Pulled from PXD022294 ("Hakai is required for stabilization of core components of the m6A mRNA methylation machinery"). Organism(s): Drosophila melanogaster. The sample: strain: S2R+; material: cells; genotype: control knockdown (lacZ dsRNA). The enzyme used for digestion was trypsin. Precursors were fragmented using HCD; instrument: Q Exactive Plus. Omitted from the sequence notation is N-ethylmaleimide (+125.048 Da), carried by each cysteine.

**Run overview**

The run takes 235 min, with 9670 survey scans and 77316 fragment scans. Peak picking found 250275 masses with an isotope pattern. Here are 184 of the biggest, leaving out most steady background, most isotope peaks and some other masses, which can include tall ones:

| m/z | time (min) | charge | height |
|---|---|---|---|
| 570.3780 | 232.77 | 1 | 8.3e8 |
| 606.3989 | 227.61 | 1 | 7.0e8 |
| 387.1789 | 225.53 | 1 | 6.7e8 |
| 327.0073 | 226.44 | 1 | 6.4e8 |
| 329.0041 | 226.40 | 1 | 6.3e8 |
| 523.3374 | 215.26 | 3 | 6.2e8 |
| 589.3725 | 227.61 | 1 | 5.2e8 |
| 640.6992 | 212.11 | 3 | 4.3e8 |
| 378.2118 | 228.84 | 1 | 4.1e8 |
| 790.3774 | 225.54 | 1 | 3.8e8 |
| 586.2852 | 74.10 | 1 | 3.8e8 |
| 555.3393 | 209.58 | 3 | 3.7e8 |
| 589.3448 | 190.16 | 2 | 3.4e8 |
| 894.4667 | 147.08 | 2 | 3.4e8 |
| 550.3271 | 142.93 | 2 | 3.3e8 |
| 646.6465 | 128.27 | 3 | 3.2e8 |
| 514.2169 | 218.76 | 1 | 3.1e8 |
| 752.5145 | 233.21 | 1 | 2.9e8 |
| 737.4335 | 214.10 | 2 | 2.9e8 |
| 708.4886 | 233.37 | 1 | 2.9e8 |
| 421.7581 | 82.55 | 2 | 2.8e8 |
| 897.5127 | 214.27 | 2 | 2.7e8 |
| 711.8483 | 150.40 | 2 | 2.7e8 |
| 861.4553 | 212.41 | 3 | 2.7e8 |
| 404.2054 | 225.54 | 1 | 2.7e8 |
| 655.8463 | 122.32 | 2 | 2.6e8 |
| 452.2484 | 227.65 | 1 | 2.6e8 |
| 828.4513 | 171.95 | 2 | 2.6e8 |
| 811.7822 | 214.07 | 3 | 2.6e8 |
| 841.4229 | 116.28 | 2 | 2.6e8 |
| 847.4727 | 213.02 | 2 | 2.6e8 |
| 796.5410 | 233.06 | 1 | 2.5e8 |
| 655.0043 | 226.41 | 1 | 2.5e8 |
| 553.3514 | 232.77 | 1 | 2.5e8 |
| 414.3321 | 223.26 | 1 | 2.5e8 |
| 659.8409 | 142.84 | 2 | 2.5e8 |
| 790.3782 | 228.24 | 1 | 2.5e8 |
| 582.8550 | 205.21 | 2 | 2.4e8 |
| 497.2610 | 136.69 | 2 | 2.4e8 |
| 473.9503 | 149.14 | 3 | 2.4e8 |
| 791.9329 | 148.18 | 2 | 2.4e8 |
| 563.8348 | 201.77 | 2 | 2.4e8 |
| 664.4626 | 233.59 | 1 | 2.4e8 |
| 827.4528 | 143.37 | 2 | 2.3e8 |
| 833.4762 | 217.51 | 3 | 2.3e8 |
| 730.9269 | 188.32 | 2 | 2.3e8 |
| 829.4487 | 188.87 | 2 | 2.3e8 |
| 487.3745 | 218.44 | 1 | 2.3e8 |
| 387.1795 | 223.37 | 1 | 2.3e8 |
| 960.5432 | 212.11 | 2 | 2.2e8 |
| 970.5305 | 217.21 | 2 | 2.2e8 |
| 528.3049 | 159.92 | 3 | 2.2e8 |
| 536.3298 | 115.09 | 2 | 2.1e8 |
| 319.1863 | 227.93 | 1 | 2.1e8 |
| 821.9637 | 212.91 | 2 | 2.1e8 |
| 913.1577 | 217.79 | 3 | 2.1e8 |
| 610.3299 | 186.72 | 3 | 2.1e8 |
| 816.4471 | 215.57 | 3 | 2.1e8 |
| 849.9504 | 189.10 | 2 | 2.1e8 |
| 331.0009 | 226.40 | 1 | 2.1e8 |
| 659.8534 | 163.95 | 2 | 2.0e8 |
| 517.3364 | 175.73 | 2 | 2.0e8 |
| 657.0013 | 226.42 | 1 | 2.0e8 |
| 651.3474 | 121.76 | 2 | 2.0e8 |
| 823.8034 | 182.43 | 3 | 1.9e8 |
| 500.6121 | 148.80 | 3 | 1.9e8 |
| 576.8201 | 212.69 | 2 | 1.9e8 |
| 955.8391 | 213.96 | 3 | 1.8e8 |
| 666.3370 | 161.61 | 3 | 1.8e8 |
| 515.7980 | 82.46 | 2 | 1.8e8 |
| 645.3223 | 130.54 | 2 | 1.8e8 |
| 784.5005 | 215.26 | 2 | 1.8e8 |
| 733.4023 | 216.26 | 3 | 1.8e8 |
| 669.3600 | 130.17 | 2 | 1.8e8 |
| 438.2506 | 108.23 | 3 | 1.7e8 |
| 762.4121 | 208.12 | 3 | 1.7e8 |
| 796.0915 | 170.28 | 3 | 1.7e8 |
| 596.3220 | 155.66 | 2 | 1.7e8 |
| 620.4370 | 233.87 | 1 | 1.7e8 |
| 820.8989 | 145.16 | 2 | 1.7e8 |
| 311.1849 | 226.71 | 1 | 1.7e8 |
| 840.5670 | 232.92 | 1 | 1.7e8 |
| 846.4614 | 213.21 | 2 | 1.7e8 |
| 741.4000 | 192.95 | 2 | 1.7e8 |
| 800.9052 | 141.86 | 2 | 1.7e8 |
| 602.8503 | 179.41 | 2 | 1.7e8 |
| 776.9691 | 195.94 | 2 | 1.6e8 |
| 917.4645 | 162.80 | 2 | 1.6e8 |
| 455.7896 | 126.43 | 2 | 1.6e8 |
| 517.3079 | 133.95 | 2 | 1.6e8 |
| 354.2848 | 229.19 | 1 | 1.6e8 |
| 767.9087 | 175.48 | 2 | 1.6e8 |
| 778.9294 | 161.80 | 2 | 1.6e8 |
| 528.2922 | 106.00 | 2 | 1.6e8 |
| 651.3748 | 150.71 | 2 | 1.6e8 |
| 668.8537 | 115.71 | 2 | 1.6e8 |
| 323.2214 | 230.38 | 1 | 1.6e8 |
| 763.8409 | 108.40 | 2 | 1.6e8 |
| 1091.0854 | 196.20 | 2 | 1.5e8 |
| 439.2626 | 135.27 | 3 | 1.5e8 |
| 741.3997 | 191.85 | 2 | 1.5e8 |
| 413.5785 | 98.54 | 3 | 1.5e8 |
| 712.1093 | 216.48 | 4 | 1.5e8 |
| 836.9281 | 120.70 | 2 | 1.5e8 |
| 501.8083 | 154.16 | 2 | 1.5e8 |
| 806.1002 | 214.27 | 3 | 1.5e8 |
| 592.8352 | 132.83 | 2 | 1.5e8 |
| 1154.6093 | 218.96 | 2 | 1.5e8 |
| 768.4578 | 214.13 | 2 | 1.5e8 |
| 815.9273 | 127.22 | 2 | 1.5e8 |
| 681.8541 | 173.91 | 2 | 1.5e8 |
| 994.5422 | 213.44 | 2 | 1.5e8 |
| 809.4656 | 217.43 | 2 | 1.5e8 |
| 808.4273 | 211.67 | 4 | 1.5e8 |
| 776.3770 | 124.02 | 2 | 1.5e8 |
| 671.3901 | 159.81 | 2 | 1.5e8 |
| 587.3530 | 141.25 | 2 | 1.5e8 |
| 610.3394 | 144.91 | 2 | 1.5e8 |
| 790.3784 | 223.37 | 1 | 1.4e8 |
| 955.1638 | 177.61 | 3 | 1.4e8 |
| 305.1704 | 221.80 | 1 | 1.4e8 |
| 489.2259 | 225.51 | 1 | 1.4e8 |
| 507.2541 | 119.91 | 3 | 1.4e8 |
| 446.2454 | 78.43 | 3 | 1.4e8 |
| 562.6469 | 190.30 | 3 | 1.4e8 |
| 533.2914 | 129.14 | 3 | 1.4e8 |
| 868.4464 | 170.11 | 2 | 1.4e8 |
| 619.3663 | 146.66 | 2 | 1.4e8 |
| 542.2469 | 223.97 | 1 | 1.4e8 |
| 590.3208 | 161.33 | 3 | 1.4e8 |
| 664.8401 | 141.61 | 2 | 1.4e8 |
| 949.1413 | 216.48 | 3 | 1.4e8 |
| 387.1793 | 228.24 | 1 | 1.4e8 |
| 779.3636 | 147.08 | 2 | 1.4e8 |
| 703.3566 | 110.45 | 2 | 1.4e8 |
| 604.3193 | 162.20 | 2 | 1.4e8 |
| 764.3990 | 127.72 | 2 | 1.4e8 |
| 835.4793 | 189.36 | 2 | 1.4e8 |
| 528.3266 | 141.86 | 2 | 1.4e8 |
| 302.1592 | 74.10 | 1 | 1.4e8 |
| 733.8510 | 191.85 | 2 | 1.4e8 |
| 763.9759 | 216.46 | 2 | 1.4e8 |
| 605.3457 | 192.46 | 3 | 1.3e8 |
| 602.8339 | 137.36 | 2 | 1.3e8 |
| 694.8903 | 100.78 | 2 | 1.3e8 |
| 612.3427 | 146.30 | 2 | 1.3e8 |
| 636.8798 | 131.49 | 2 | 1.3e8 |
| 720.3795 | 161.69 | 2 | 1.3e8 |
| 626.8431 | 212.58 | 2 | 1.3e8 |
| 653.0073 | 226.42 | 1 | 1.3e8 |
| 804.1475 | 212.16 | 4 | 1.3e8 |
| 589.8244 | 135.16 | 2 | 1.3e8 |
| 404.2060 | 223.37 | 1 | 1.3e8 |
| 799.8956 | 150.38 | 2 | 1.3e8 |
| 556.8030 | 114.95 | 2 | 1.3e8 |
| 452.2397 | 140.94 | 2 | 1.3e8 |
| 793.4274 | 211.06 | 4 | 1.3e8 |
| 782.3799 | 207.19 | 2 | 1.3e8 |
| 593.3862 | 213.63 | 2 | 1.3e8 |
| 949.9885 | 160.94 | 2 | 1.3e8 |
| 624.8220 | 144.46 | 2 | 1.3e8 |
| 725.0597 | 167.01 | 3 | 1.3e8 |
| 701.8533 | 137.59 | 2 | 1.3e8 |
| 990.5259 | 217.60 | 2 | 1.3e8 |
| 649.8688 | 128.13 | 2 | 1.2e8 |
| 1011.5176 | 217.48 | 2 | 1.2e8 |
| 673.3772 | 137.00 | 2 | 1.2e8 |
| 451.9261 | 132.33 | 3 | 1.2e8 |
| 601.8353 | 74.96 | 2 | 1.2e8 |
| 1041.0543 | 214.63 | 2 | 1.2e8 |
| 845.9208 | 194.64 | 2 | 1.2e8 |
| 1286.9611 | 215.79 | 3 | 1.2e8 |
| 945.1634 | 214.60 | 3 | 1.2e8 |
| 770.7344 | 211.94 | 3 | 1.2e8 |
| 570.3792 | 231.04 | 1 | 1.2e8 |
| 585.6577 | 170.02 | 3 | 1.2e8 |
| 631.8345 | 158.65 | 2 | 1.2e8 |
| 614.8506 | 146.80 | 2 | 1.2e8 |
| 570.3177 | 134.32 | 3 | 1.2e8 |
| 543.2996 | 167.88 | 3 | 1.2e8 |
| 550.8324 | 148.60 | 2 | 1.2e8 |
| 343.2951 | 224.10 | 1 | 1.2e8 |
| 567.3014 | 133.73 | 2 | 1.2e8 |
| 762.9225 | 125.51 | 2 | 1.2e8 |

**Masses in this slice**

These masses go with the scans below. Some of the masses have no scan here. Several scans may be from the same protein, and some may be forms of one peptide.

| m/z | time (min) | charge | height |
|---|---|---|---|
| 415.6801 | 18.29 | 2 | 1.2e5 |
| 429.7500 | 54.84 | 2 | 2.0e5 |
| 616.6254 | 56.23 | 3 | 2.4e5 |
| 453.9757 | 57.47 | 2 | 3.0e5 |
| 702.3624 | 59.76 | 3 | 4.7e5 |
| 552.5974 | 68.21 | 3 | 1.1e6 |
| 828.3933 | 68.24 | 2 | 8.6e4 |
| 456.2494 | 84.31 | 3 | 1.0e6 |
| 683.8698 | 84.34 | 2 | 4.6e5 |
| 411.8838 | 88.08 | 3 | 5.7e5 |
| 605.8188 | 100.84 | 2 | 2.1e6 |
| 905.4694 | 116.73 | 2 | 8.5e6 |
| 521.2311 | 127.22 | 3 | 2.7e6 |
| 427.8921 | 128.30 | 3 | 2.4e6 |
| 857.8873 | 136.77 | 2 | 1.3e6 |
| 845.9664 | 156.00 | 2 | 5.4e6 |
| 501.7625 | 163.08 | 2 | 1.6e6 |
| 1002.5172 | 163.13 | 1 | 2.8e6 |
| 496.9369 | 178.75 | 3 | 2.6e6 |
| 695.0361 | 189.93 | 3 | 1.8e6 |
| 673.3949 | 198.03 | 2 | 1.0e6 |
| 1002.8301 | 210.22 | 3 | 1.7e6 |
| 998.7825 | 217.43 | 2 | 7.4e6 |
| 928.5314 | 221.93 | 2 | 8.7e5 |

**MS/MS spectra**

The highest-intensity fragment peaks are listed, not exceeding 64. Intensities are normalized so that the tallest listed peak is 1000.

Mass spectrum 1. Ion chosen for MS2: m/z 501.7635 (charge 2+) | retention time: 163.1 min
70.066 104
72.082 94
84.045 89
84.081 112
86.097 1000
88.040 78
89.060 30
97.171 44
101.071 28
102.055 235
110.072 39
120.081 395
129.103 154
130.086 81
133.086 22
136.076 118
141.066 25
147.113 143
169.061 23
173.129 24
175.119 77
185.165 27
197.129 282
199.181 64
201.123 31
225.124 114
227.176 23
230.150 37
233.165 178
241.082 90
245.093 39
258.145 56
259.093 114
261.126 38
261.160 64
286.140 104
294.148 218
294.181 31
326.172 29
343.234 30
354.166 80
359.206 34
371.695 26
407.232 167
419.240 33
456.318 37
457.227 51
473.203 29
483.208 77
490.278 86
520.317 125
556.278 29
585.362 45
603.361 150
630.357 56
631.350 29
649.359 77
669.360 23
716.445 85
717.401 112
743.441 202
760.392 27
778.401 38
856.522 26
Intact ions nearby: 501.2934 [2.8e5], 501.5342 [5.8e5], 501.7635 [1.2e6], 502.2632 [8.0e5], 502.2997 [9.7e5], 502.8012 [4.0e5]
Possible sequences:
1) (pyro)-QLEELIM(ox)K, very high
Fragment matches:
y1 +K	147.11
y2 +M(ox)	294.15
y3 +I	407.23
y4 +L	520.32
y5 +E	649.36
y6 +E	778.40
b2 +(pyro)-QL	225.12
b3 +E	354.17
b4 +E	483.21
y1-H2O	129.10
y1-NH3	130.09
y2-CH4SO	230.15
y3-CH4SO	343.23
y4-CH4SO	456.32
y5-CH4SO	585.36
y5-H2O	631.35
y6-H2O	760.39
a1	84.05
a2	197.13
a3	326.17
int LI-CO	199.18
int LI	227.18
int EE-H2O	241.08
int EE	259.09
int IM(ox)	261.13
immonium K-NH3	84.08
immonium L/I	86.10
immonium Q	101.07
immonium E	102.06

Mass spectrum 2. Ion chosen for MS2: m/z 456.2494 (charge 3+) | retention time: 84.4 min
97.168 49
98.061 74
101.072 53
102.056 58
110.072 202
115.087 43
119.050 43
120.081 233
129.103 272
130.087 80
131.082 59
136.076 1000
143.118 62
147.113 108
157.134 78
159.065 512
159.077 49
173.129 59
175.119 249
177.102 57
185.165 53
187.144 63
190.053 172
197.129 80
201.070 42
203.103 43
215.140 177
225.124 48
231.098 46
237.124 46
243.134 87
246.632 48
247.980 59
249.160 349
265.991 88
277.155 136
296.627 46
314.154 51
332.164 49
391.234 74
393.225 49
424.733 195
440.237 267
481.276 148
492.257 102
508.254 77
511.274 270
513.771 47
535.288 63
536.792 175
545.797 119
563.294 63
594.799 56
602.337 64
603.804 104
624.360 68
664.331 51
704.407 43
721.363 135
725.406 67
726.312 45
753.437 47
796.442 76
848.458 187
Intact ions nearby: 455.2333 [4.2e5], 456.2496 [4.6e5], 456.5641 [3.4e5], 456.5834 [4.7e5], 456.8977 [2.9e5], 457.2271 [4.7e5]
Possible sequences:
1) YLEIGSSNSLKR, very high
Fragment matches:
y1 +R	175.12
y6	704.41
y8 +GS	848.46
y8^2	424.73
y9^2 +I	481.28
y10^2 +E	545.80
y11^2 +L	602.34
b2 +YL	277.16
y10-H2O^2	536.79
a2	249.16
immonium E	102.06
immonium Y	136.08

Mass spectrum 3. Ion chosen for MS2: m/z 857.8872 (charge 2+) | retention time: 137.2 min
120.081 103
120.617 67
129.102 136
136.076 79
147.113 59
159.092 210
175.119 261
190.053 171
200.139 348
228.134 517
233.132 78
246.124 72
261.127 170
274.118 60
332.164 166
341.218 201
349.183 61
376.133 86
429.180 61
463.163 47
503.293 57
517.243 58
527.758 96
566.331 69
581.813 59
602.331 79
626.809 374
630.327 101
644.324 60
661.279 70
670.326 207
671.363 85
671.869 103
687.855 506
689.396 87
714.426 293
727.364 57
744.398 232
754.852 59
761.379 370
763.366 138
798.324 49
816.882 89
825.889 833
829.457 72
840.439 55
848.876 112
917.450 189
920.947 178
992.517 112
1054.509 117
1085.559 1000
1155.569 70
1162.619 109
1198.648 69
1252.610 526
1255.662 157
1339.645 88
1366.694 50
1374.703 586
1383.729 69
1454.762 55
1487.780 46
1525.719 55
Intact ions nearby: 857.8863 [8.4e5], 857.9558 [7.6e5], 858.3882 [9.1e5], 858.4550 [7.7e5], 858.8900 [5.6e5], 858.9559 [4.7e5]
Possible sequences:
1) (ac)-M(ox)WSPTHCSVTVQR, very high
Fragment matches:
y1 +R	175.12
y4 +TVQ	503.29
y6 +SV	689.40
y7 +C	917.45
y8 +H	1054.51
y8^2	527.76
y10 +PT	1252.61
y10^2	626.81
y11 +S	1339.65
y11^2	670.33
y12 +W	1525.72
y12^2	763.37
b1 +(ac)-M(ox)	190.05
b2 +W	376.13
b3 +S	463.16
b6 +PTH	798.32
y12-NH3^2	754.85
precursor-CH4SO^2	825.89
precursor-H2O^2	848.88
immonium W	159.09

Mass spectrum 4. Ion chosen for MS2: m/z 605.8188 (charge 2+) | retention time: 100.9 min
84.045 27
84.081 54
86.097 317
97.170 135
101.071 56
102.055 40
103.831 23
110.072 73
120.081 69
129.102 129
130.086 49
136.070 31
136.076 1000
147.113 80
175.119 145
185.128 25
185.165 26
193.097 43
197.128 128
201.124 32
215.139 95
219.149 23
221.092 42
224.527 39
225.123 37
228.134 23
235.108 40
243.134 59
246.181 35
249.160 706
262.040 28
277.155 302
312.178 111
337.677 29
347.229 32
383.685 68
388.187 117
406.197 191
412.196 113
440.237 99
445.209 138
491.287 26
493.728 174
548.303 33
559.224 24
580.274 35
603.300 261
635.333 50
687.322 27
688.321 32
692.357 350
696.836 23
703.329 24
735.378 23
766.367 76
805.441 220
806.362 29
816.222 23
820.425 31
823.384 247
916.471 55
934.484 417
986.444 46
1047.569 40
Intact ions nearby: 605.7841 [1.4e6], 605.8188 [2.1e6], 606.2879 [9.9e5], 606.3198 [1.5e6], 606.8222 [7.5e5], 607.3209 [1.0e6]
Relative to scan 2, the neutral mass is about 156.10 Da lighter. Shared peaks include that scan's b2. Moved by the same mass: scan 2's y6 to 548.30 (y5 here), y8 to 692.36 (y7 here).
Possible sequences:
1) YLEIGSSNSLK, very high
Fragment matches:
y1 +K	147.11
y3 +SL	347.23
y5 +SN	548.30
y6 +S	635.33
y7 +G	692.36
y8 +I	805.44
y9 +E	934.48
y10 +L	1047.57
b2 +YL	277.16
b3 +E	406.20
y1-H2O	129.10
y1-NH3	130.09
y7-H2O^2	337.68
y9-H2O	916.47
b3-H2O	388.19
a2	249.16
int SL	201.12
int LE-CO	215.14
int LE-H2O	225.12
int LE	243.13
immonium E-H2O	84.05
immonium K-NH3	84.08
immonium L/I	86.10
immonium E	102.06
immonium Y	136.08

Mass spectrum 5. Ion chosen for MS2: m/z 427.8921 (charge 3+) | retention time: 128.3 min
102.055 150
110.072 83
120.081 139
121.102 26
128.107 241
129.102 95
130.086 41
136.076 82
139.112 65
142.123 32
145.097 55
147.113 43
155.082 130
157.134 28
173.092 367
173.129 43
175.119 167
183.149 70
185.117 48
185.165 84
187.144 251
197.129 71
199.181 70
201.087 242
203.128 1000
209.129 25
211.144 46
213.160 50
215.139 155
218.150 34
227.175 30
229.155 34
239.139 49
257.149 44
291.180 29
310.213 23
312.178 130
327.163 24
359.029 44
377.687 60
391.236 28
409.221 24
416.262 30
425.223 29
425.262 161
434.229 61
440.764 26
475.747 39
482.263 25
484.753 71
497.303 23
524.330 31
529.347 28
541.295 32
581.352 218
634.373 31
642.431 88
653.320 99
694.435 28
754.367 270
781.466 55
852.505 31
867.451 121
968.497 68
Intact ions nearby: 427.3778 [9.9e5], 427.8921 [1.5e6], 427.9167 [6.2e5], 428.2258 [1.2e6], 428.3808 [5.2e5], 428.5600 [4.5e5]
Possible sequences:
1) AELTLTCLHR, very high
Fragment matches:
y1 +R	175.12
y2 +H	312.18
y3 +L	425.26
y4 +C	653.32
y4^2	327.16
y5 +T	754.37
y5^2	377.69
y6 +L	867.45
y6^2	434.23
y7 +T	968.50
y7^2	484.75
y8^2 +L	541.30
b2 +AE	201.09
y6-H2O^2	425.22
y7-H2O^2	475.75
a2	173.09
immonium E	102.06
immonium H	110.07

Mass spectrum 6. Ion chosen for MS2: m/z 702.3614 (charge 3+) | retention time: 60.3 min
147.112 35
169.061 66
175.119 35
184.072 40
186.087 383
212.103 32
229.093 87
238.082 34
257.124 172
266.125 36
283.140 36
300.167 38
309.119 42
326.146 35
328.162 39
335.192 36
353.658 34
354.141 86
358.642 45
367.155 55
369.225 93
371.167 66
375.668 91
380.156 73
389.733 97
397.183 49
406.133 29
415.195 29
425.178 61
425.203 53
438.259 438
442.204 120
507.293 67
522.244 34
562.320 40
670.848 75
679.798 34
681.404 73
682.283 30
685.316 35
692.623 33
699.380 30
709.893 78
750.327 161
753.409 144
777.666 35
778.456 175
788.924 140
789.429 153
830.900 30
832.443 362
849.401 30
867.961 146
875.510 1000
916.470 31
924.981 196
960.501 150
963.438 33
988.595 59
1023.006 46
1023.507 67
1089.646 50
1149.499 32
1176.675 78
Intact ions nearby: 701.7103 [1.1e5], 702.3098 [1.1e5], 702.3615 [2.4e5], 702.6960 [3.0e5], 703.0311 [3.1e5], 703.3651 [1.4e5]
Possible sequences:
1) ANANASASGNASTLPPPSKPPR, very high
Fragment matches:
y1 +R	175.12
y3 +PP	369.23
y6 +PSK	681.40
y7 +P	778.46
y7^2	389.73
y8 +P	875.51
y8^2	438.26
y9 +L	988.60
y10 +T	1089.65
y11 +S	1176.68
y14^2 +GNA	709.89
y15^2 +S	753.41
y16^2 +A	788.92
y17^2 +S	832.44
y18^2 +A	867.96
y19^2 +N	924.98
y20^2 +A	960.50
b2 +AN	186.09
b3 +A	257.12
b4 +N	371.17
b5 +A	442.20
y19-NH3^2	916.47
b2-NH3	169.06
b4-NH3	354.14
b5-NH3	425.18
int PPPSK	507.29
y16^2 M+1	789.43

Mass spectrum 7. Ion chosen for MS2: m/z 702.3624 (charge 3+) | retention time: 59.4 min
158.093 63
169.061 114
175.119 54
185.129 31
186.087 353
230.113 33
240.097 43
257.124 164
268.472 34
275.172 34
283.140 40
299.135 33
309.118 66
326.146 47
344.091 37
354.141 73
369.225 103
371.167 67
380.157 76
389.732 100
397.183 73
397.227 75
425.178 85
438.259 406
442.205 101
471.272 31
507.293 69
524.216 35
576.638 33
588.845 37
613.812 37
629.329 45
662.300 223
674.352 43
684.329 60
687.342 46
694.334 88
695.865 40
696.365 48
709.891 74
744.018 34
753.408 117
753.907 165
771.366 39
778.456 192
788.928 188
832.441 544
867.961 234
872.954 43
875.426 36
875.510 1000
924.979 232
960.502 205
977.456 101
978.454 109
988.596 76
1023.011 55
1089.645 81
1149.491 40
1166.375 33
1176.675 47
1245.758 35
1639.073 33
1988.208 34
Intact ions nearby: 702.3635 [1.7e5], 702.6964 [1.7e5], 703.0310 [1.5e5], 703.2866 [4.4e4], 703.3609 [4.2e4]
The same precursor as scan 6. Recurring here: that scan's y11, y14^2, y15^2, y16^2, y17^2, y18^2, y19^2 and y20^2.
Possible sequences:
1) ANANASASGNASTLPPPSKPPR, very high
Fragment matches:
y1 +R	175.12
y3 +PP	369.23
y7	778.46
y7^2	389.73
y8 +P	875.51
y8^2	438.26
y9 +L	988.60
y10 +T	1089.65
y11 +S	1176.68
y11^2	588.85
y14^2 +GNA	709.89
y15^2 +S	753.41
y16^2 +A	788.93
y17^2 +S	832.44
y18^2 +A	867.96
y19^2 +N	924.98
y20^2 +A	960.50
b2 +AN	186.09
b3 +A	257.12
b4 +N	371.17
b5 +A	442.21
b2-NH3	169.06
b3-NH3	240.10
b4-NH3	354.14
b5-NH3	425.18
a2	158.09
precursor-H2O^3	696.37
int ASA	230.11
int PPPSK	507.29
y15^2 M+1	753.91

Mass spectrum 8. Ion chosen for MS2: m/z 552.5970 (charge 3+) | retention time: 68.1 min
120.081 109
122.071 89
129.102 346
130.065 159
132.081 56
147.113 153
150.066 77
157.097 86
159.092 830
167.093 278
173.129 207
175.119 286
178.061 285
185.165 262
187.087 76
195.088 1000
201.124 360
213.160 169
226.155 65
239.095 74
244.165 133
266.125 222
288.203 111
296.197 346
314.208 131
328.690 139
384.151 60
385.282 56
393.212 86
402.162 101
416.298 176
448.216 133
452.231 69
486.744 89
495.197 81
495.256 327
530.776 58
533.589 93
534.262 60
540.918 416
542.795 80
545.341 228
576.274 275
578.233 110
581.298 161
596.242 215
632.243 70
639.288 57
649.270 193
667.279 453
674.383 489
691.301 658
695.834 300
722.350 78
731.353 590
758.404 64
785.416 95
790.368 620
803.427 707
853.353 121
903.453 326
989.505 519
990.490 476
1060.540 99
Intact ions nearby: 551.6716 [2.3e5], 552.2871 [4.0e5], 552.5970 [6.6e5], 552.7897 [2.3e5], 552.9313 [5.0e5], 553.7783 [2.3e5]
Possible sequences:
1) GHAGGDTAWEEEKLR, very high
Fragment matches:
y1 +R	175.12
y2 +L	288.20
y3 +K	416.30
y4 +E	545.34
y5 +E	674.38
y6 +E	803.43
y7 +W	989.51
y7^2	495.26
y8 +A	1060.54
y8^2	530.78
y9^2 +T	581.30
y12^2 +GGD	695.83
y13^2 +A	731.35
y14^3 +H	533.59
b2 +GH	195.09
b3 +A	266.13
b6 +GGD	495.20
b7 +T	596.24
b8 +A	667.28
b9 +W	853.35
y5-H2O^2	328.69
y6-H2O	785.42
y6-H2O^2	393.21
y7-NH3^2	486.74
y13-H2O^2	722.35
b6-H2O^2	239.10
b7-H2O	578.23
b8-H2O	649.27
a2	167.09
a8	639.29
immonium W	159.09
Apparently also in the isolation window: ISIVDQGSER (2+, m/z 552.29): b2 201.12, b3 314.21, y4 448.22, y5 576.27, y6 691.30, y7 790.37, y8 903.45, y9 990.49

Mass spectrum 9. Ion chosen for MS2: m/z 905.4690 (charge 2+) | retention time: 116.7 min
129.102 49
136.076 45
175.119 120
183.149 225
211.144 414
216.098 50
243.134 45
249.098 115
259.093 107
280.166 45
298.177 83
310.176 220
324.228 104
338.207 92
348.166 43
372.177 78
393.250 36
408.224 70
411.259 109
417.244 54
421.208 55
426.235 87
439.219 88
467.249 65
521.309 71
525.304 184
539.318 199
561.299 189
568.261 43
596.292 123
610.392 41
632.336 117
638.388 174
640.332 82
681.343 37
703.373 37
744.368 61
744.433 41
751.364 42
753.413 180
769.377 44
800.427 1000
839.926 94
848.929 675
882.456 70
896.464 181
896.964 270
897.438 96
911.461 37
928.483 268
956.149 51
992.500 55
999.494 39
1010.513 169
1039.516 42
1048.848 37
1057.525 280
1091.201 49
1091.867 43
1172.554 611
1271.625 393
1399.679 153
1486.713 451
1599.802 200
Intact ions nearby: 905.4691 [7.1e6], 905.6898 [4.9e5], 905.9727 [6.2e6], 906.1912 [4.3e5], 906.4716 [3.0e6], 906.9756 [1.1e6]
Possible sequences:
1) IPLSQVDEQPAAGSLER, very high
Fragment matches:
y1 +R	175.12
y3 +LE	417.24
y5 +GS	561.30
y6 +A	632.34
y7 +A	703.37
y8 +P	800.43
y9 +Q	928.48
y10 +E	1057.53
y11 +D	1172.55
y12 +V	1271.63
y13 +Q	1399.68
y14 +S	1486.71
y15 +L	1599.80
y16^2 +P	848.93
b2 +IP	211.14
b3 +L	324.23
b4 +S	411.26
b5 +Q	539.32
b6 +V	638.39
b7 +D	753.41
b8 +E	882.46
b9 +Q	1010.51
y9-NH3	911.46
y10-H2O	1039.52
y16-H2O^2	839.93
b4-H2O	393.25
b5-H2O	521.31
b9-H2O	992.50
a2	183.15
a6	610.39
precursor-H2O^2	896.46
precursor-NH3^2	896.96
int SQ	216.10
int LE	243.13
int PLS-H2O	280.17
int PLS	298.18
int PLSQ	426.24
int PLSQV	525.30
int PLSQVD	640.33

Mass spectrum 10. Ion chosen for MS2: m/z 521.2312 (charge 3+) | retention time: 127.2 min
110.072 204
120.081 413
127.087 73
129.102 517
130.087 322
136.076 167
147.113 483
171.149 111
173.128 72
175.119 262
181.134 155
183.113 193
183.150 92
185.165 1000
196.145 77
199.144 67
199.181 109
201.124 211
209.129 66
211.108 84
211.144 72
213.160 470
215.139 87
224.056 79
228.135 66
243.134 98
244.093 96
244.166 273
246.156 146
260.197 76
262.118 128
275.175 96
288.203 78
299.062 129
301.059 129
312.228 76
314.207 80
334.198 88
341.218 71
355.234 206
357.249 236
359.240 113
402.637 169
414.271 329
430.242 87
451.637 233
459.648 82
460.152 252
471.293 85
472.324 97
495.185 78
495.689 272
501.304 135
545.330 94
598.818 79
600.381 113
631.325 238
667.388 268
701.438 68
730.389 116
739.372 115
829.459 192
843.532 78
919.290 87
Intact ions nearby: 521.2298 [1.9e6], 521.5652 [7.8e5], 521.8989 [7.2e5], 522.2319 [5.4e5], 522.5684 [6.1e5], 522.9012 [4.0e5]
Possible sequences: unidentified

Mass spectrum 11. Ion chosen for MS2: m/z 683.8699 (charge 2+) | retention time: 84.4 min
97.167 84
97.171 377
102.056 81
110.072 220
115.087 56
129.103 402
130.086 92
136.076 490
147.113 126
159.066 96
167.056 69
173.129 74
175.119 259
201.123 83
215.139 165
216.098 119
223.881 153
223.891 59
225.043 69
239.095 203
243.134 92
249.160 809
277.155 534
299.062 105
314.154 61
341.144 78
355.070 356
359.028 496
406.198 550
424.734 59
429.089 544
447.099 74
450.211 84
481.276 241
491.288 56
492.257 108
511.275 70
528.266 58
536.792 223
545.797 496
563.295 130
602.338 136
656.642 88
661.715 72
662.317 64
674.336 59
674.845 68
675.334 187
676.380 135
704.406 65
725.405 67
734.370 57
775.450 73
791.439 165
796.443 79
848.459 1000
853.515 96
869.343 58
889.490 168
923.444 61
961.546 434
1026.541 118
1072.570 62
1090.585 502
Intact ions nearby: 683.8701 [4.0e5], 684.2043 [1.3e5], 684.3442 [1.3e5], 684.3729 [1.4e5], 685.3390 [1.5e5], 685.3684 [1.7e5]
The same neutral mass as scan 2, at another charge and at about the same time. Recurring here: scan 2's b2, y1, y6, y8, y8^2, y9^2, y10^2 and y11^2.
Possible sequences:
1) YLEIGSSNSLKR, very high
Fragment matches:
y1 +R	175.12
y6	704.41
y7 +S	791.44
y8 +G	848.46
y8^2	424.73
y9 +I	961.55
y9^2	481.28
y10 +E	1090.59
y10^2	545.80
y11^2 +L	602.34
b2 +YL	277.16
b3 +E	406.20
y10-H2O	1072.57
y10-H2O^2	536.79
a2	249.16
int SL-CO	173.13
int SL	201.12
int LE-CO	215.14
int LE	243.13
immonium E	102.06
immonium Y	136.08

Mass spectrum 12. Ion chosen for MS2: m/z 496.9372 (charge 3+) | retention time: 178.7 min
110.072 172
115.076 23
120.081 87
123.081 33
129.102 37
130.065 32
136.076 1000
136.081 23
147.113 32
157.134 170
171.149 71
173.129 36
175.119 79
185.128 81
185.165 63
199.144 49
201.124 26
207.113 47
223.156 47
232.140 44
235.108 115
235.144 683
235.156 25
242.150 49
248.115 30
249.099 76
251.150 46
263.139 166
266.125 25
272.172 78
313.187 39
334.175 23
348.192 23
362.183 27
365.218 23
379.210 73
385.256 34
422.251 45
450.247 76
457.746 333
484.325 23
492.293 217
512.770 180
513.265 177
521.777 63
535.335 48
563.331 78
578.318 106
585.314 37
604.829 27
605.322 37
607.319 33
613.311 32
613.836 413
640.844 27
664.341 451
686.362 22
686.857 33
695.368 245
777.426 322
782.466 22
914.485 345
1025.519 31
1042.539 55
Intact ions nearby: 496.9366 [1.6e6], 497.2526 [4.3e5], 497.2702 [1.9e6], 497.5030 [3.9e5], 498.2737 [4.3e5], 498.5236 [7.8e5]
Possible sequences:
1) VYALQHLGDLFGR, very high
Fragment matches:
y1 +R	175.12
y2 +G	232.14
y3 +F	379.21
y4 +L	492.29
y5 +D	607.32
y6 +G	664.34
y7 +L	777.43
y8 +H	914.49
y8^2	457.75
y9 +Q	1042.54
y9^2	521.78
y10^2 +L	578.32
y11^2 +A	613.84
y12^2 +Y	695.37
b2 +VY	263.14
b3 +A	334.18
y3-NH3	362.18
y9-NH3	1025.52
y9-H2O^2	512.77
y9-NH3^2	513.27
y11-H2O^2	604.83
y11-NH3^2	605.32
y12-H2O^2	686.36
y12-NH3^2	686.86
a2	235.14
int AL-CO	157.13
int AL	185.13
int YA-CO	207.11
int HL-CO	223.16
int YA	235.11
int LQ	242.15
int HL	251.15
int QH	266.13
int ALQ	313.19
int YAL	348.19
int ALQH	450.25
immonium H	110.07
immonium F	120.08
immonium Y	136.08

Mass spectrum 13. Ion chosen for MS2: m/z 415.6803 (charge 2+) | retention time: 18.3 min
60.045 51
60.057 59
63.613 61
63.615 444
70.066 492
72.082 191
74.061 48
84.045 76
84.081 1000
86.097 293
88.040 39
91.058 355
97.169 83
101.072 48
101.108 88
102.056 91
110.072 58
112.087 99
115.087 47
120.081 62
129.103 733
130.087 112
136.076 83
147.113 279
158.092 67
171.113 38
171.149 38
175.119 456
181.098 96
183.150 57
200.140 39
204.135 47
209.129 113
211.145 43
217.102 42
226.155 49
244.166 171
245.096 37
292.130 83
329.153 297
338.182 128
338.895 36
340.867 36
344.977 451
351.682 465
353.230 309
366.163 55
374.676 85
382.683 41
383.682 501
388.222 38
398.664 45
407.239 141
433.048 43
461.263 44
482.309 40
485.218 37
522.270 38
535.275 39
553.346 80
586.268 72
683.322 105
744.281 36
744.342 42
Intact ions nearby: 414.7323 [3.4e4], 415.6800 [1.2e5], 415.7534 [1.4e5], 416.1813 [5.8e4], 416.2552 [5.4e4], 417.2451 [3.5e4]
Possible sequences: none found

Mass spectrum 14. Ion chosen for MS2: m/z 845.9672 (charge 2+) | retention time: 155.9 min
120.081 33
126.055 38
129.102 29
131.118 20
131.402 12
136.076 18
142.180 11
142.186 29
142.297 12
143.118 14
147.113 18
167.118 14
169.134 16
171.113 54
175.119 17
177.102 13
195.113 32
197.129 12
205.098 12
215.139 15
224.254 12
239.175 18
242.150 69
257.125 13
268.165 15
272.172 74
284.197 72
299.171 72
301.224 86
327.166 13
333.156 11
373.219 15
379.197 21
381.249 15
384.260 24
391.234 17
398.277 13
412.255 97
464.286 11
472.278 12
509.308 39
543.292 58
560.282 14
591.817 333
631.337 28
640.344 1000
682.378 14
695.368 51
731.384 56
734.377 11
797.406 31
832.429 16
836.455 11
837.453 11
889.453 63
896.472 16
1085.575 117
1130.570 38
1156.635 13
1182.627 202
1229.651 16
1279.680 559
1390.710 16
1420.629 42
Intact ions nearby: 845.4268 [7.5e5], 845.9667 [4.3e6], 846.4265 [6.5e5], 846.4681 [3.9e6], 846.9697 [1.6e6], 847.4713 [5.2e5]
Possible sequences:
1) IGLQPPPVGTPNFTPR, very high
Fragment matches:
y1 +R	175.12
y2 +P	272.17
y3 +T	373.22
y6 +PNF	731.38
y7 +T	832.43
y8 +G	889.45
y10 +PV	1085.58
y10^2	543.29
y11 +P	1182.63
y11^2	591.82
y12 +P	1279.68
y12^2	640.34
b2 +IG	171.11
b3 +L	284.20
b4 +Q	412.26
b5 +P	509.31
y12-H2O^2	631.34
y13-NH3	1390.71
y13-H2O^2	695.37
a2	143.12
a4	384.26
precursor-NH3^2	837.45
int PP-CO	167.12
int PV-CO	169.13
int PP	195.11
int PV	197.13
int LQ	242.15
int GLQ	299.17
int PPPV	391.23
immonium F	120.08

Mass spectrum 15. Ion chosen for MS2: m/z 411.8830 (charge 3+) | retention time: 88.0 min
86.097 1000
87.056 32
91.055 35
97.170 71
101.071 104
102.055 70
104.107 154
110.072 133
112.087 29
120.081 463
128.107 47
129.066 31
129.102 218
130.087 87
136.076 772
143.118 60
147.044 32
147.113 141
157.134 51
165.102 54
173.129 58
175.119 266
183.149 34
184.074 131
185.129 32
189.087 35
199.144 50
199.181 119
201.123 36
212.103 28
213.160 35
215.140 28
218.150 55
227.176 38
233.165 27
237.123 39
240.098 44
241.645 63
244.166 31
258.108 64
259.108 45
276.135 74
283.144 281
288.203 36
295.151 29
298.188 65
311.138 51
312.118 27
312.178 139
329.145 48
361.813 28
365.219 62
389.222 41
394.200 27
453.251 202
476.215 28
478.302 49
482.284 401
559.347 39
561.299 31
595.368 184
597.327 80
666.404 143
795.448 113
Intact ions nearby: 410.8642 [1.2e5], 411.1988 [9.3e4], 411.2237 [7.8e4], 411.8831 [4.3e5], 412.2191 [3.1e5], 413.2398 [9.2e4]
Possible sequences:
1) YFQEAIAVHR, very high
Fragment matches:
y1 +R	175.12
y2 +H	312.18
y4 +AV	482.28
y4^2	241.65
y5 +I	595.37
y5^2	298.19
y6 +A	666.40
y7 +E	795.45
b2 +YF	311.14
y2-NH3	295.15
y7-H2O^2	389.22
y8-H2O^2	453.25
a2	283.14
int AI-CO	157.13
int AI	185.13
int QE-H2O	240.10
int QE	258.11
int FQ	276.14
int QEA	329.15
int FQEA	476.22
immonium L/I	86.10
immonium Q	101.07
immonium E	102.06
immonium H	110.07
immonium R-NH3	112.09
immonium F	120.08
immonium Y	136.08

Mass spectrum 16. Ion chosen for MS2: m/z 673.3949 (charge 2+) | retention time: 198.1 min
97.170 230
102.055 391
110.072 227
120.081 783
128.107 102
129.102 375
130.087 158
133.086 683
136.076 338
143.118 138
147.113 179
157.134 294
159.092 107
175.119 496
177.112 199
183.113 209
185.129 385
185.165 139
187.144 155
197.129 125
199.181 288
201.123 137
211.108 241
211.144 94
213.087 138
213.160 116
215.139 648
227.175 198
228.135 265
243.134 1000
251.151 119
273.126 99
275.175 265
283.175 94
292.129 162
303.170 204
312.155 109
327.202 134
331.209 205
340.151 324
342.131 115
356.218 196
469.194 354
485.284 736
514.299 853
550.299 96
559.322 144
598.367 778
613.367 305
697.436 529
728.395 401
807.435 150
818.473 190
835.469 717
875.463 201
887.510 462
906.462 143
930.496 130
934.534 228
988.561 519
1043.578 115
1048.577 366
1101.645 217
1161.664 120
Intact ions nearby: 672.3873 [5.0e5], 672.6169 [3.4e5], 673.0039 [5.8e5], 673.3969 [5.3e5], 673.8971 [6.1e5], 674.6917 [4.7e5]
Possible sequences:
1) LALNVYLLDGVR, very high
Fragment matches:
y1 +R	175.12
y3 +GV	331.21
y5 +LD	559.32
y7 +YL	835.47
y8 +V	934.53
y9 +N	1048.58
y10 +L	1161.66
b2 +LA	185.13
a2	157.13
immonium Y	136.08

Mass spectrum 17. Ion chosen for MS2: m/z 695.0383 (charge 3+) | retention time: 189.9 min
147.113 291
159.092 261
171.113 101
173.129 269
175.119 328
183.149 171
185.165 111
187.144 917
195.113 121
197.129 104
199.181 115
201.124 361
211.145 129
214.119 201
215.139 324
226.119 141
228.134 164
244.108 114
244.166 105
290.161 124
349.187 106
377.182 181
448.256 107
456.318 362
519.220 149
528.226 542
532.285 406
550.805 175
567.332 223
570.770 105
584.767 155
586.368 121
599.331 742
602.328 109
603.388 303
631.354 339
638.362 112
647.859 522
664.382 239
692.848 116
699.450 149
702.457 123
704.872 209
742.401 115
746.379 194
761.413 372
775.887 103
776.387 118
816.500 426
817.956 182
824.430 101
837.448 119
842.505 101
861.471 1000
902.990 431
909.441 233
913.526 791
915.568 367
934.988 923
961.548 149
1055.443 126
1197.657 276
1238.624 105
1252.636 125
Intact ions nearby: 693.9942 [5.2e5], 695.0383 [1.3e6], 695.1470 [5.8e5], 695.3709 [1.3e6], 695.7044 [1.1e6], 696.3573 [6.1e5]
Possible sequences:
1) TLM(ox)SILRPFVYDVGAQTR, very high
Fragment matches:
y1 +R	175.12
y5	532.29
y6 +V	631.35
y7 +D	746.38
y8 +Y	909.44
y11 +PFV	1252.64
y12^2 +R	704.87
y13^2 +L	761.41
y14^2 +I	817.96
y15^2 +S	861.47
y16^2 +M(ox)	934.99
b2 +TL	215.14
y16-CH4SO^2	902.99
b2-H2O	197.13
a2	187.14
int VGA	228.13

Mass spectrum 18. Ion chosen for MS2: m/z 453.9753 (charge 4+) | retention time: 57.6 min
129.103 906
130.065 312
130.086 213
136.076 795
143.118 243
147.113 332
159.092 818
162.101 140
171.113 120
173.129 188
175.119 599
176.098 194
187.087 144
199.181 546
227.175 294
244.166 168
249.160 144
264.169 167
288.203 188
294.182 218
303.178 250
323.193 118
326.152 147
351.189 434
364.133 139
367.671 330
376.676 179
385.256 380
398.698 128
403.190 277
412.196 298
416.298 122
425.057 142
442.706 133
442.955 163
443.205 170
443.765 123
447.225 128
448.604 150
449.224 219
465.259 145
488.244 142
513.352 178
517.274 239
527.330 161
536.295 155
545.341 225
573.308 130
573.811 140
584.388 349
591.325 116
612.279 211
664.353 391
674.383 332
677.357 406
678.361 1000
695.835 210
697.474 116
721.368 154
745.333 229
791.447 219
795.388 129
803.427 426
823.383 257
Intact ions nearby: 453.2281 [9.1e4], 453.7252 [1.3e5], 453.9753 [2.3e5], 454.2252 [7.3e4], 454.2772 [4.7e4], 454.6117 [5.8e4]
Possible sequences:
1) RGHAGGDTAWEEEKLR with an M+1 precursor, very high
Fragment matches:
y1 +R	175.12
y2 +L	288.20
y3 +K	416.30
y4 +E	545.34
y5 +E	674.38
y6 +E	803.43
y12^2	695.84
b3 +RGH	351.19
b3^2	176.10
b7^2	326.15
b8^2 +T	376.68
b9 +A	823.38
b9^2	412.20
y4-H2O	527.33
y4-H2O^2	264.17
b8-H2O^2	367.67
b9-H2O^2	403.19
a3	323.19
a9	795.39
precursor-H2O^4	449.22
immonium W	159.09

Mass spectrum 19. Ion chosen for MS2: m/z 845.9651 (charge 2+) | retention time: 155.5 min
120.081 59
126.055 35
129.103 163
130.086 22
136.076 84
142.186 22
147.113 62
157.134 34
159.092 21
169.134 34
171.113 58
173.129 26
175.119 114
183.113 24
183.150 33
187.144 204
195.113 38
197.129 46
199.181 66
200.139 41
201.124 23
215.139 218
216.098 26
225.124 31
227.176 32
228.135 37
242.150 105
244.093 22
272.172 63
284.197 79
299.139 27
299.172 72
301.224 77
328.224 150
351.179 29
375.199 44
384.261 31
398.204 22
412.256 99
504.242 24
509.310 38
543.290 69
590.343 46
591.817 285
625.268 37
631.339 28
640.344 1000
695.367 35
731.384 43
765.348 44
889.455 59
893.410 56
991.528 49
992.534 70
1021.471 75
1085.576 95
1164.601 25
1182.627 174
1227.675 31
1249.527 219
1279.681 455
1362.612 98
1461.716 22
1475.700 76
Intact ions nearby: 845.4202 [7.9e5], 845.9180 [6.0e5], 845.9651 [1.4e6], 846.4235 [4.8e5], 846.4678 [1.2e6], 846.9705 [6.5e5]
Same precursor as scan 14 and at about the same time. Recurring here: scan 14's y6, y8, y10, y10^2, y11, y11^2, y12 and y12^2.
Possible sequences:
1) IGLQPPPVGTPNFTPR, very high
Fragment matches:
y1 +R	175.12
y2 +P	272.17
y6	731.38
y8 +GT	889.46
y10 +PV	1085.58
y10^2	543.29
y11 +P	1182.63
y11^2	591.82
y12 +P	1279.68
y12^2	640.34
b2 +IG	171.11
b3 +L	284.20
b4 +Q	412.26
b5 +P	509.31
y12-H2O^2	631.34
y13-H2O^2	695.37
a4	384.26
int PV-CO	169.13
int PP	195.11
int PV	197.13
int LQ	242.15
int GLQ	299.17
immonium F	120.08

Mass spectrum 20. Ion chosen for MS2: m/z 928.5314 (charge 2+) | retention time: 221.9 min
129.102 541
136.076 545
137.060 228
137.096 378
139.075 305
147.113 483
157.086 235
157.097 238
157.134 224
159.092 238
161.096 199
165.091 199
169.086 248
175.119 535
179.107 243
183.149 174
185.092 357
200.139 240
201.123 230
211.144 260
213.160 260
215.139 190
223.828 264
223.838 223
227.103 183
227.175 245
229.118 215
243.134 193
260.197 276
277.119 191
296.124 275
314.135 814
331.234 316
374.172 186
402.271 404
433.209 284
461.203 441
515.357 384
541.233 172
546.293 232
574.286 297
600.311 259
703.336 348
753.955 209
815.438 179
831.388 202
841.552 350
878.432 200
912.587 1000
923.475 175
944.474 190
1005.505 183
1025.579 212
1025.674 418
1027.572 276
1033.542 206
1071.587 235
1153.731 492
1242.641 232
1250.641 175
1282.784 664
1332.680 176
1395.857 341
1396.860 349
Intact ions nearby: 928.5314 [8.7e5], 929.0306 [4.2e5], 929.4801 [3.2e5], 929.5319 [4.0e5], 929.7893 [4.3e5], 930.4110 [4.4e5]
Possible sequences:
1) SPEFLEQLANLVLAAIK, very high
Fragment matches:
y1 +K	147.11
y2 +I	260.20
y3 +A	331.23
y4 +A	402.27
y5 +L	515.36
y8 +NLV	841.55
y9 +A	912.59
y10 +L	1025.67
y11 +Q	1153.73
y12 +E	1282.78
y13 +L	1395.86
b2 +SP	185.09
b3 +E	314.14
b4 +F	461.20
b5 +L	574.29
b6 +E	703.34
b7 +Q	831.39
b8 +L	944.47
b11 +ANL	1242.64
y1-H2O	129.10
b3-H2O	296.12
a2	157.10
a4	433.21
a5	546.29
int LV	213.16
int LE-CO	215.14
int PE	227.10
int LE	243.13
int EF	277.12
int PEF	374.17
y13 M+1	1396.86

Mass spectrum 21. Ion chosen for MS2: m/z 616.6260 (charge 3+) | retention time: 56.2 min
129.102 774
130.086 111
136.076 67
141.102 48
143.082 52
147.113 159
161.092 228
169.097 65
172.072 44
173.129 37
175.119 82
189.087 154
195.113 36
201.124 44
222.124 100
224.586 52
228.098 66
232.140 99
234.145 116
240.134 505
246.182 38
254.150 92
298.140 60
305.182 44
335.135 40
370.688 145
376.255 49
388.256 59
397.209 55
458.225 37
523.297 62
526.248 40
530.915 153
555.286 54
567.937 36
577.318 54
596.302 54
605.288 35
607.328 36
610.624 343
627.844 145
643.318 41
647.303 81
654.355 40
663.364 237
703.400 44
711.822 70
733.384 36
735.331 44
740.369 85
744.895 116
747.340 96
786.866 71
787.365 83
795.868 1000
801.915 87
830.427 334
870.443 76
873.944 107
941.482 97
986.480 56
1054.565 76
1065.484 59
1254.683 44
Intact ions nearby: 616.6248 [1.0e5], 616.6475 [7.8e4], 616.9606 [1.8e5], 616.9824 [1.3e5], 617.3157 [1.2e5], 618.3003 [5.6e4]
Possible sequences:
1) EKPAEVESDKDEWASK, very high
Fragment matches:
y1 +K	147.11
y2 +S	234.15
y3 +A	305.18
y6 +DEW	735.33
y9 +SDK	1065.48
y11^2 +VE	647.30
y12^2 +E	711.82
y13^2 +A	747.34
y14^2 +P	795.87
y14^3	530.92
y1-H2O	129.10
y1-NH3	130.09
y14-H2O^2	786.87
b2-H2O	240.13
b3-H2O^2	169.10
precursor-H2O^3	610.62
int PAE	298.14
int PAEV	397.21
int PAEVE	526.25
y14-H2O^2 M+1	787.37

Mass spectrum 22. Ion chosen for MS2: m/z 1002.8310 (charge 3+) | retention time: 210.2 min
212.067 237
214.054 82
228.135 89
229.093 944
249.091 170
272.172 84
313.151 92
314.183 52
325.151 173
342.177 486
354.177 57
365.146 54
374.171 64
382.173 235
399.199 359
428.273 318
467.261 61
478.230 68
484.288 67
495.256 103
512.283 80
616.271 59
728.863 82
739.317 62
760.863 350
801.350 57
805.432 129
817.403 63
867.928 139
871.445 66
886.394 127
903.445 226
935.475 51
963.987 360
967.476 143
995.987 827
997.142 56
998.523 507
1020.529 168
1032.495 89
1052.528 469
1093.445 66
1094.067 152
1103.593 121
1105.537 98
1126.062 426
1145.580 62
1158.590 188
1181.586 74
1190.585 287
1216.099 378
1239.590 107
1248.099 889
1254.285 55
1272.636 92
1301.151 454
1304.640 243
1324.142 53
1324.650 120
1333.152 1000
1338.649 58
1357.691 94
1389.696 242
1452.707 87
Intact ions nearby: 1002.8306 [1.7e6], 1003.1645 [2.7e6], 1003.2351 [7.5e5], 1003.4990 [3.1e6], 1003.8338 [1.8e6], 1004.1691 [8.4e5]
Possible sequences:
1) NNLGIDEFLGQATLPLNEM(ox)DVYDRPR, high
Fragment matches:
y2 +PR	272.17
y3 +R	428.27
y6 +VYD	805.43
y12^2	760.86
y13^2 +L	817.40
y14^2 +T	867.93
y15^2 +A	903.45
y16^2 +Q	967.48
y17^2 +G	995.99
y18^2 +L	1052.53
y19^2 +F	1126.06
y20^2 +E	1190.59
y21^2 +D	1248.10
y22^2 +I	1304.64
y23^2 +G	1333.15
y24^2 +L	1389.70
b2 +NN	229.09
b3 +L	342.18
b4 +G	399.20
b5 +I	512.28
y12-CH4SO^2	728.86
y15-CH4SO^2	871.45
y16-CH4SO^2	935.48
y17-CH4SO^2	963.99
y18-CH4SO^2	1020.53
y19-CH4SO^2	1094.07
y20-CH4SO^2	1158.59
y20-H2O^2	1181.59
y21-CH4SO^2	1216.10
y21-NH3^2	1239.59
y22-CH4SO^2	1272.64
y23-CH4SO^2	1301.15
y23-H2O^2	1324.14
y23-NH3^2	1324.65
y24-CH4SO^2	1357.69
b2-NH3	212.07
b3-NH3	325.15
b4-NH3	382.17
b5-NH3	495.26
b8-NH3	886.39
a3	314.18
a5	484.29
precursor-NH3^3	997.14
int NL	228.14

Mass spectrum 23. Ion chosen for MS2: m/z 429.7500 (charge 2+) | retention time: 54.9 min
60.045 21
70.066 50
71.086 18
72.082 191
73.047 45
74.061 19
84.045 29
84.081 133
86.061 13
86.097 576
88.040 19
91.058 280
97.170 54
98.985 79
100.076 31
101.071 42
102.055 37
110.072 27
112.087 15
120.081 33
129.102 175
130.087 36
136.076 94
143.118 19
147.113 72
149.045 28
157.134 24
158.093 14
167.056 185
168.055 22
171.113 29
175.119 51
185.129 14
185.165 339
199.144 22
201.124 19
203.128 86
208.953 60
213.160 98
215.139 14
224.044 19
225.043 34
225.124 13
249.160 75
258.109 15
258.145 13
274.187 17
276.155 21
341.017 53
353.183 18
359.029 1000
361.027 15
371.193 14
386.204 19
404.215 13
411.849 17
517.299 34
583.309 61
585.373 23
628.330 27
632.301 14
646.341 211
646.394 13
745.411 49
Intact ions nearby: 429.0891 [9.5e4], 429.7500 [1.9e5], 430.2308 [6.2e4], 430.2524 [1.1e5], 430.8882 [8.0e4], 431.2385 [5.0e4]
Possible sequences:
1) LVEIQEK, very high
Fragment matches:
y1 +K	147.11
y2 +E	276.16
y3 +Q	404.22
y4 +I	517.30
y5 +E	646.34
y6 +V	745.41
b2 +LV	213.16
y1-H2O	129.10
y1-NH3	130.09
y2-H2O	258.15
y3-H2O	386.20
y5-H2O	628.33
a2	185.17
int EIQ-H2O	353.18
int EIQ	371.19
immonium V	72.08
immonium E-H2O	84.05
immonium K-NH3	84.08
immonium L/I	86.10
immonium Q	101.07
immonium E	102.06

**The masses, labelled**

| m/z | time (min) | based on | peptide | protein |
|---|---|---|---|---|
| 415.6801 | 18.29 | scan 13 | unassigned | - |
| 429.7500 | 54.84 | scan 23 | LVEIQEK | Creld |
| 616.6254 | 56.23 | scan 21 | EKPAEVESDKDEWASK | Rip11 |
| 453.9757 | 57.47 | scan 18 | RGHAGGDTAWEEEKLR with an M+1 precursor | Creld |
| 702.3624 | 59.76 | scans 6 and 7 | ANANASASGNASTLPPPSKPPR | Rip11 |
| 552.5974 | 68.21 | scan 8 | GHAGGDTAWEEEKLR | Creld |
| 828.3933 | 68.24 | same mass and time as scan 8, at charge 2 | GHAGGDTAWEEEKLR | Creld |
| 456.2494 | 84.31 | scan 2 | YLEIGSSNSLKR | Rip11 |
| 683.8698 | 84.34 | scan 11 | YLEIGSSNSLKR | Rip11 |
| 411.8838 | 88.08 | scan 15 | YFQEAIAVHR | mei-41 |
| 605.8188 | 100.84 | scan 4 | YLEIGSSNSLK | Rip11 |
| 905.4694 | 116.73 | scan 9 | IPLSQVDEQPAAGSLER | Rip11 |
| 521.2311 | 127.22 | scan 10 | unassigned | - |
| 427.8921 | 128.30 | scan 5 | AELTLTCLHR | Rip11 |
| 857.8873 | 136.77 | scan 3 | (ac)-M(ox)WSPTHCSVTVQR | Rip11 |
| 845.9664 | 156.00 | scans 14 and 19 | IGLQPPPVGTPNFTPR | Rip11 |
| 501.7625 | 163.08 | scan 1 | (pyro)-QLEELIM(ox)K | Creld |
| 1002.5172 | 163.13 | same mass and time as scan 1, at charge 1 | (pyro)-QLEELIM(ox)K | Creld |
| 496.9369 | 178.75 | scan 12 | VYALQHLGDLFGR | mei-41 |
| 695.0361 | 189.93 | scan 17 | TLM(ox)SILRPFVYDVGAQTR | mei-41 |
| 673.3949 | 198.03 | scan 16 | LALNVYLLDGVR | mei-41 |
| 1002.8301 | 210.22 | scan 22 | NNLGIDEFLGQATLPLNEM(ox)DVYDRPR | Rip11 |
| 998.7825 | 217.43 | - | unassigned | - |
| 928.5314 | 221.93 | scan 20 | SPEFLEQLANLVLAAIK | mei-41 |

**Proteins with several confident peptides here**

- Scans 1, 8, 18 and 23: 4 peptides of RE58433p (Creld, Q9VPJ0). These scans cover residues 50-65, 74-80 and 365-372 of its 374 residues.
- Scans 2, 3, 4, 5, 6, 7, 9, 11, 14, 19, 21 and 22: 9 peptides of Rab11 interacting protein, isoform D (Rip11, X2JL40). These scans cover residues 1-13, 68-103, 269-284, 338-376, 381-396 and 403-414 of its 826 residues.
- Scans 12, 15, 16, 17 and 20: 5 peptides of Serine/threonine-protein kinase ATR (mei-41, Q9VXG8). These scans cover residues 689-705, 795-806, 1150-1162, 1914-1923 and 2437-2454 of its 2517 residues.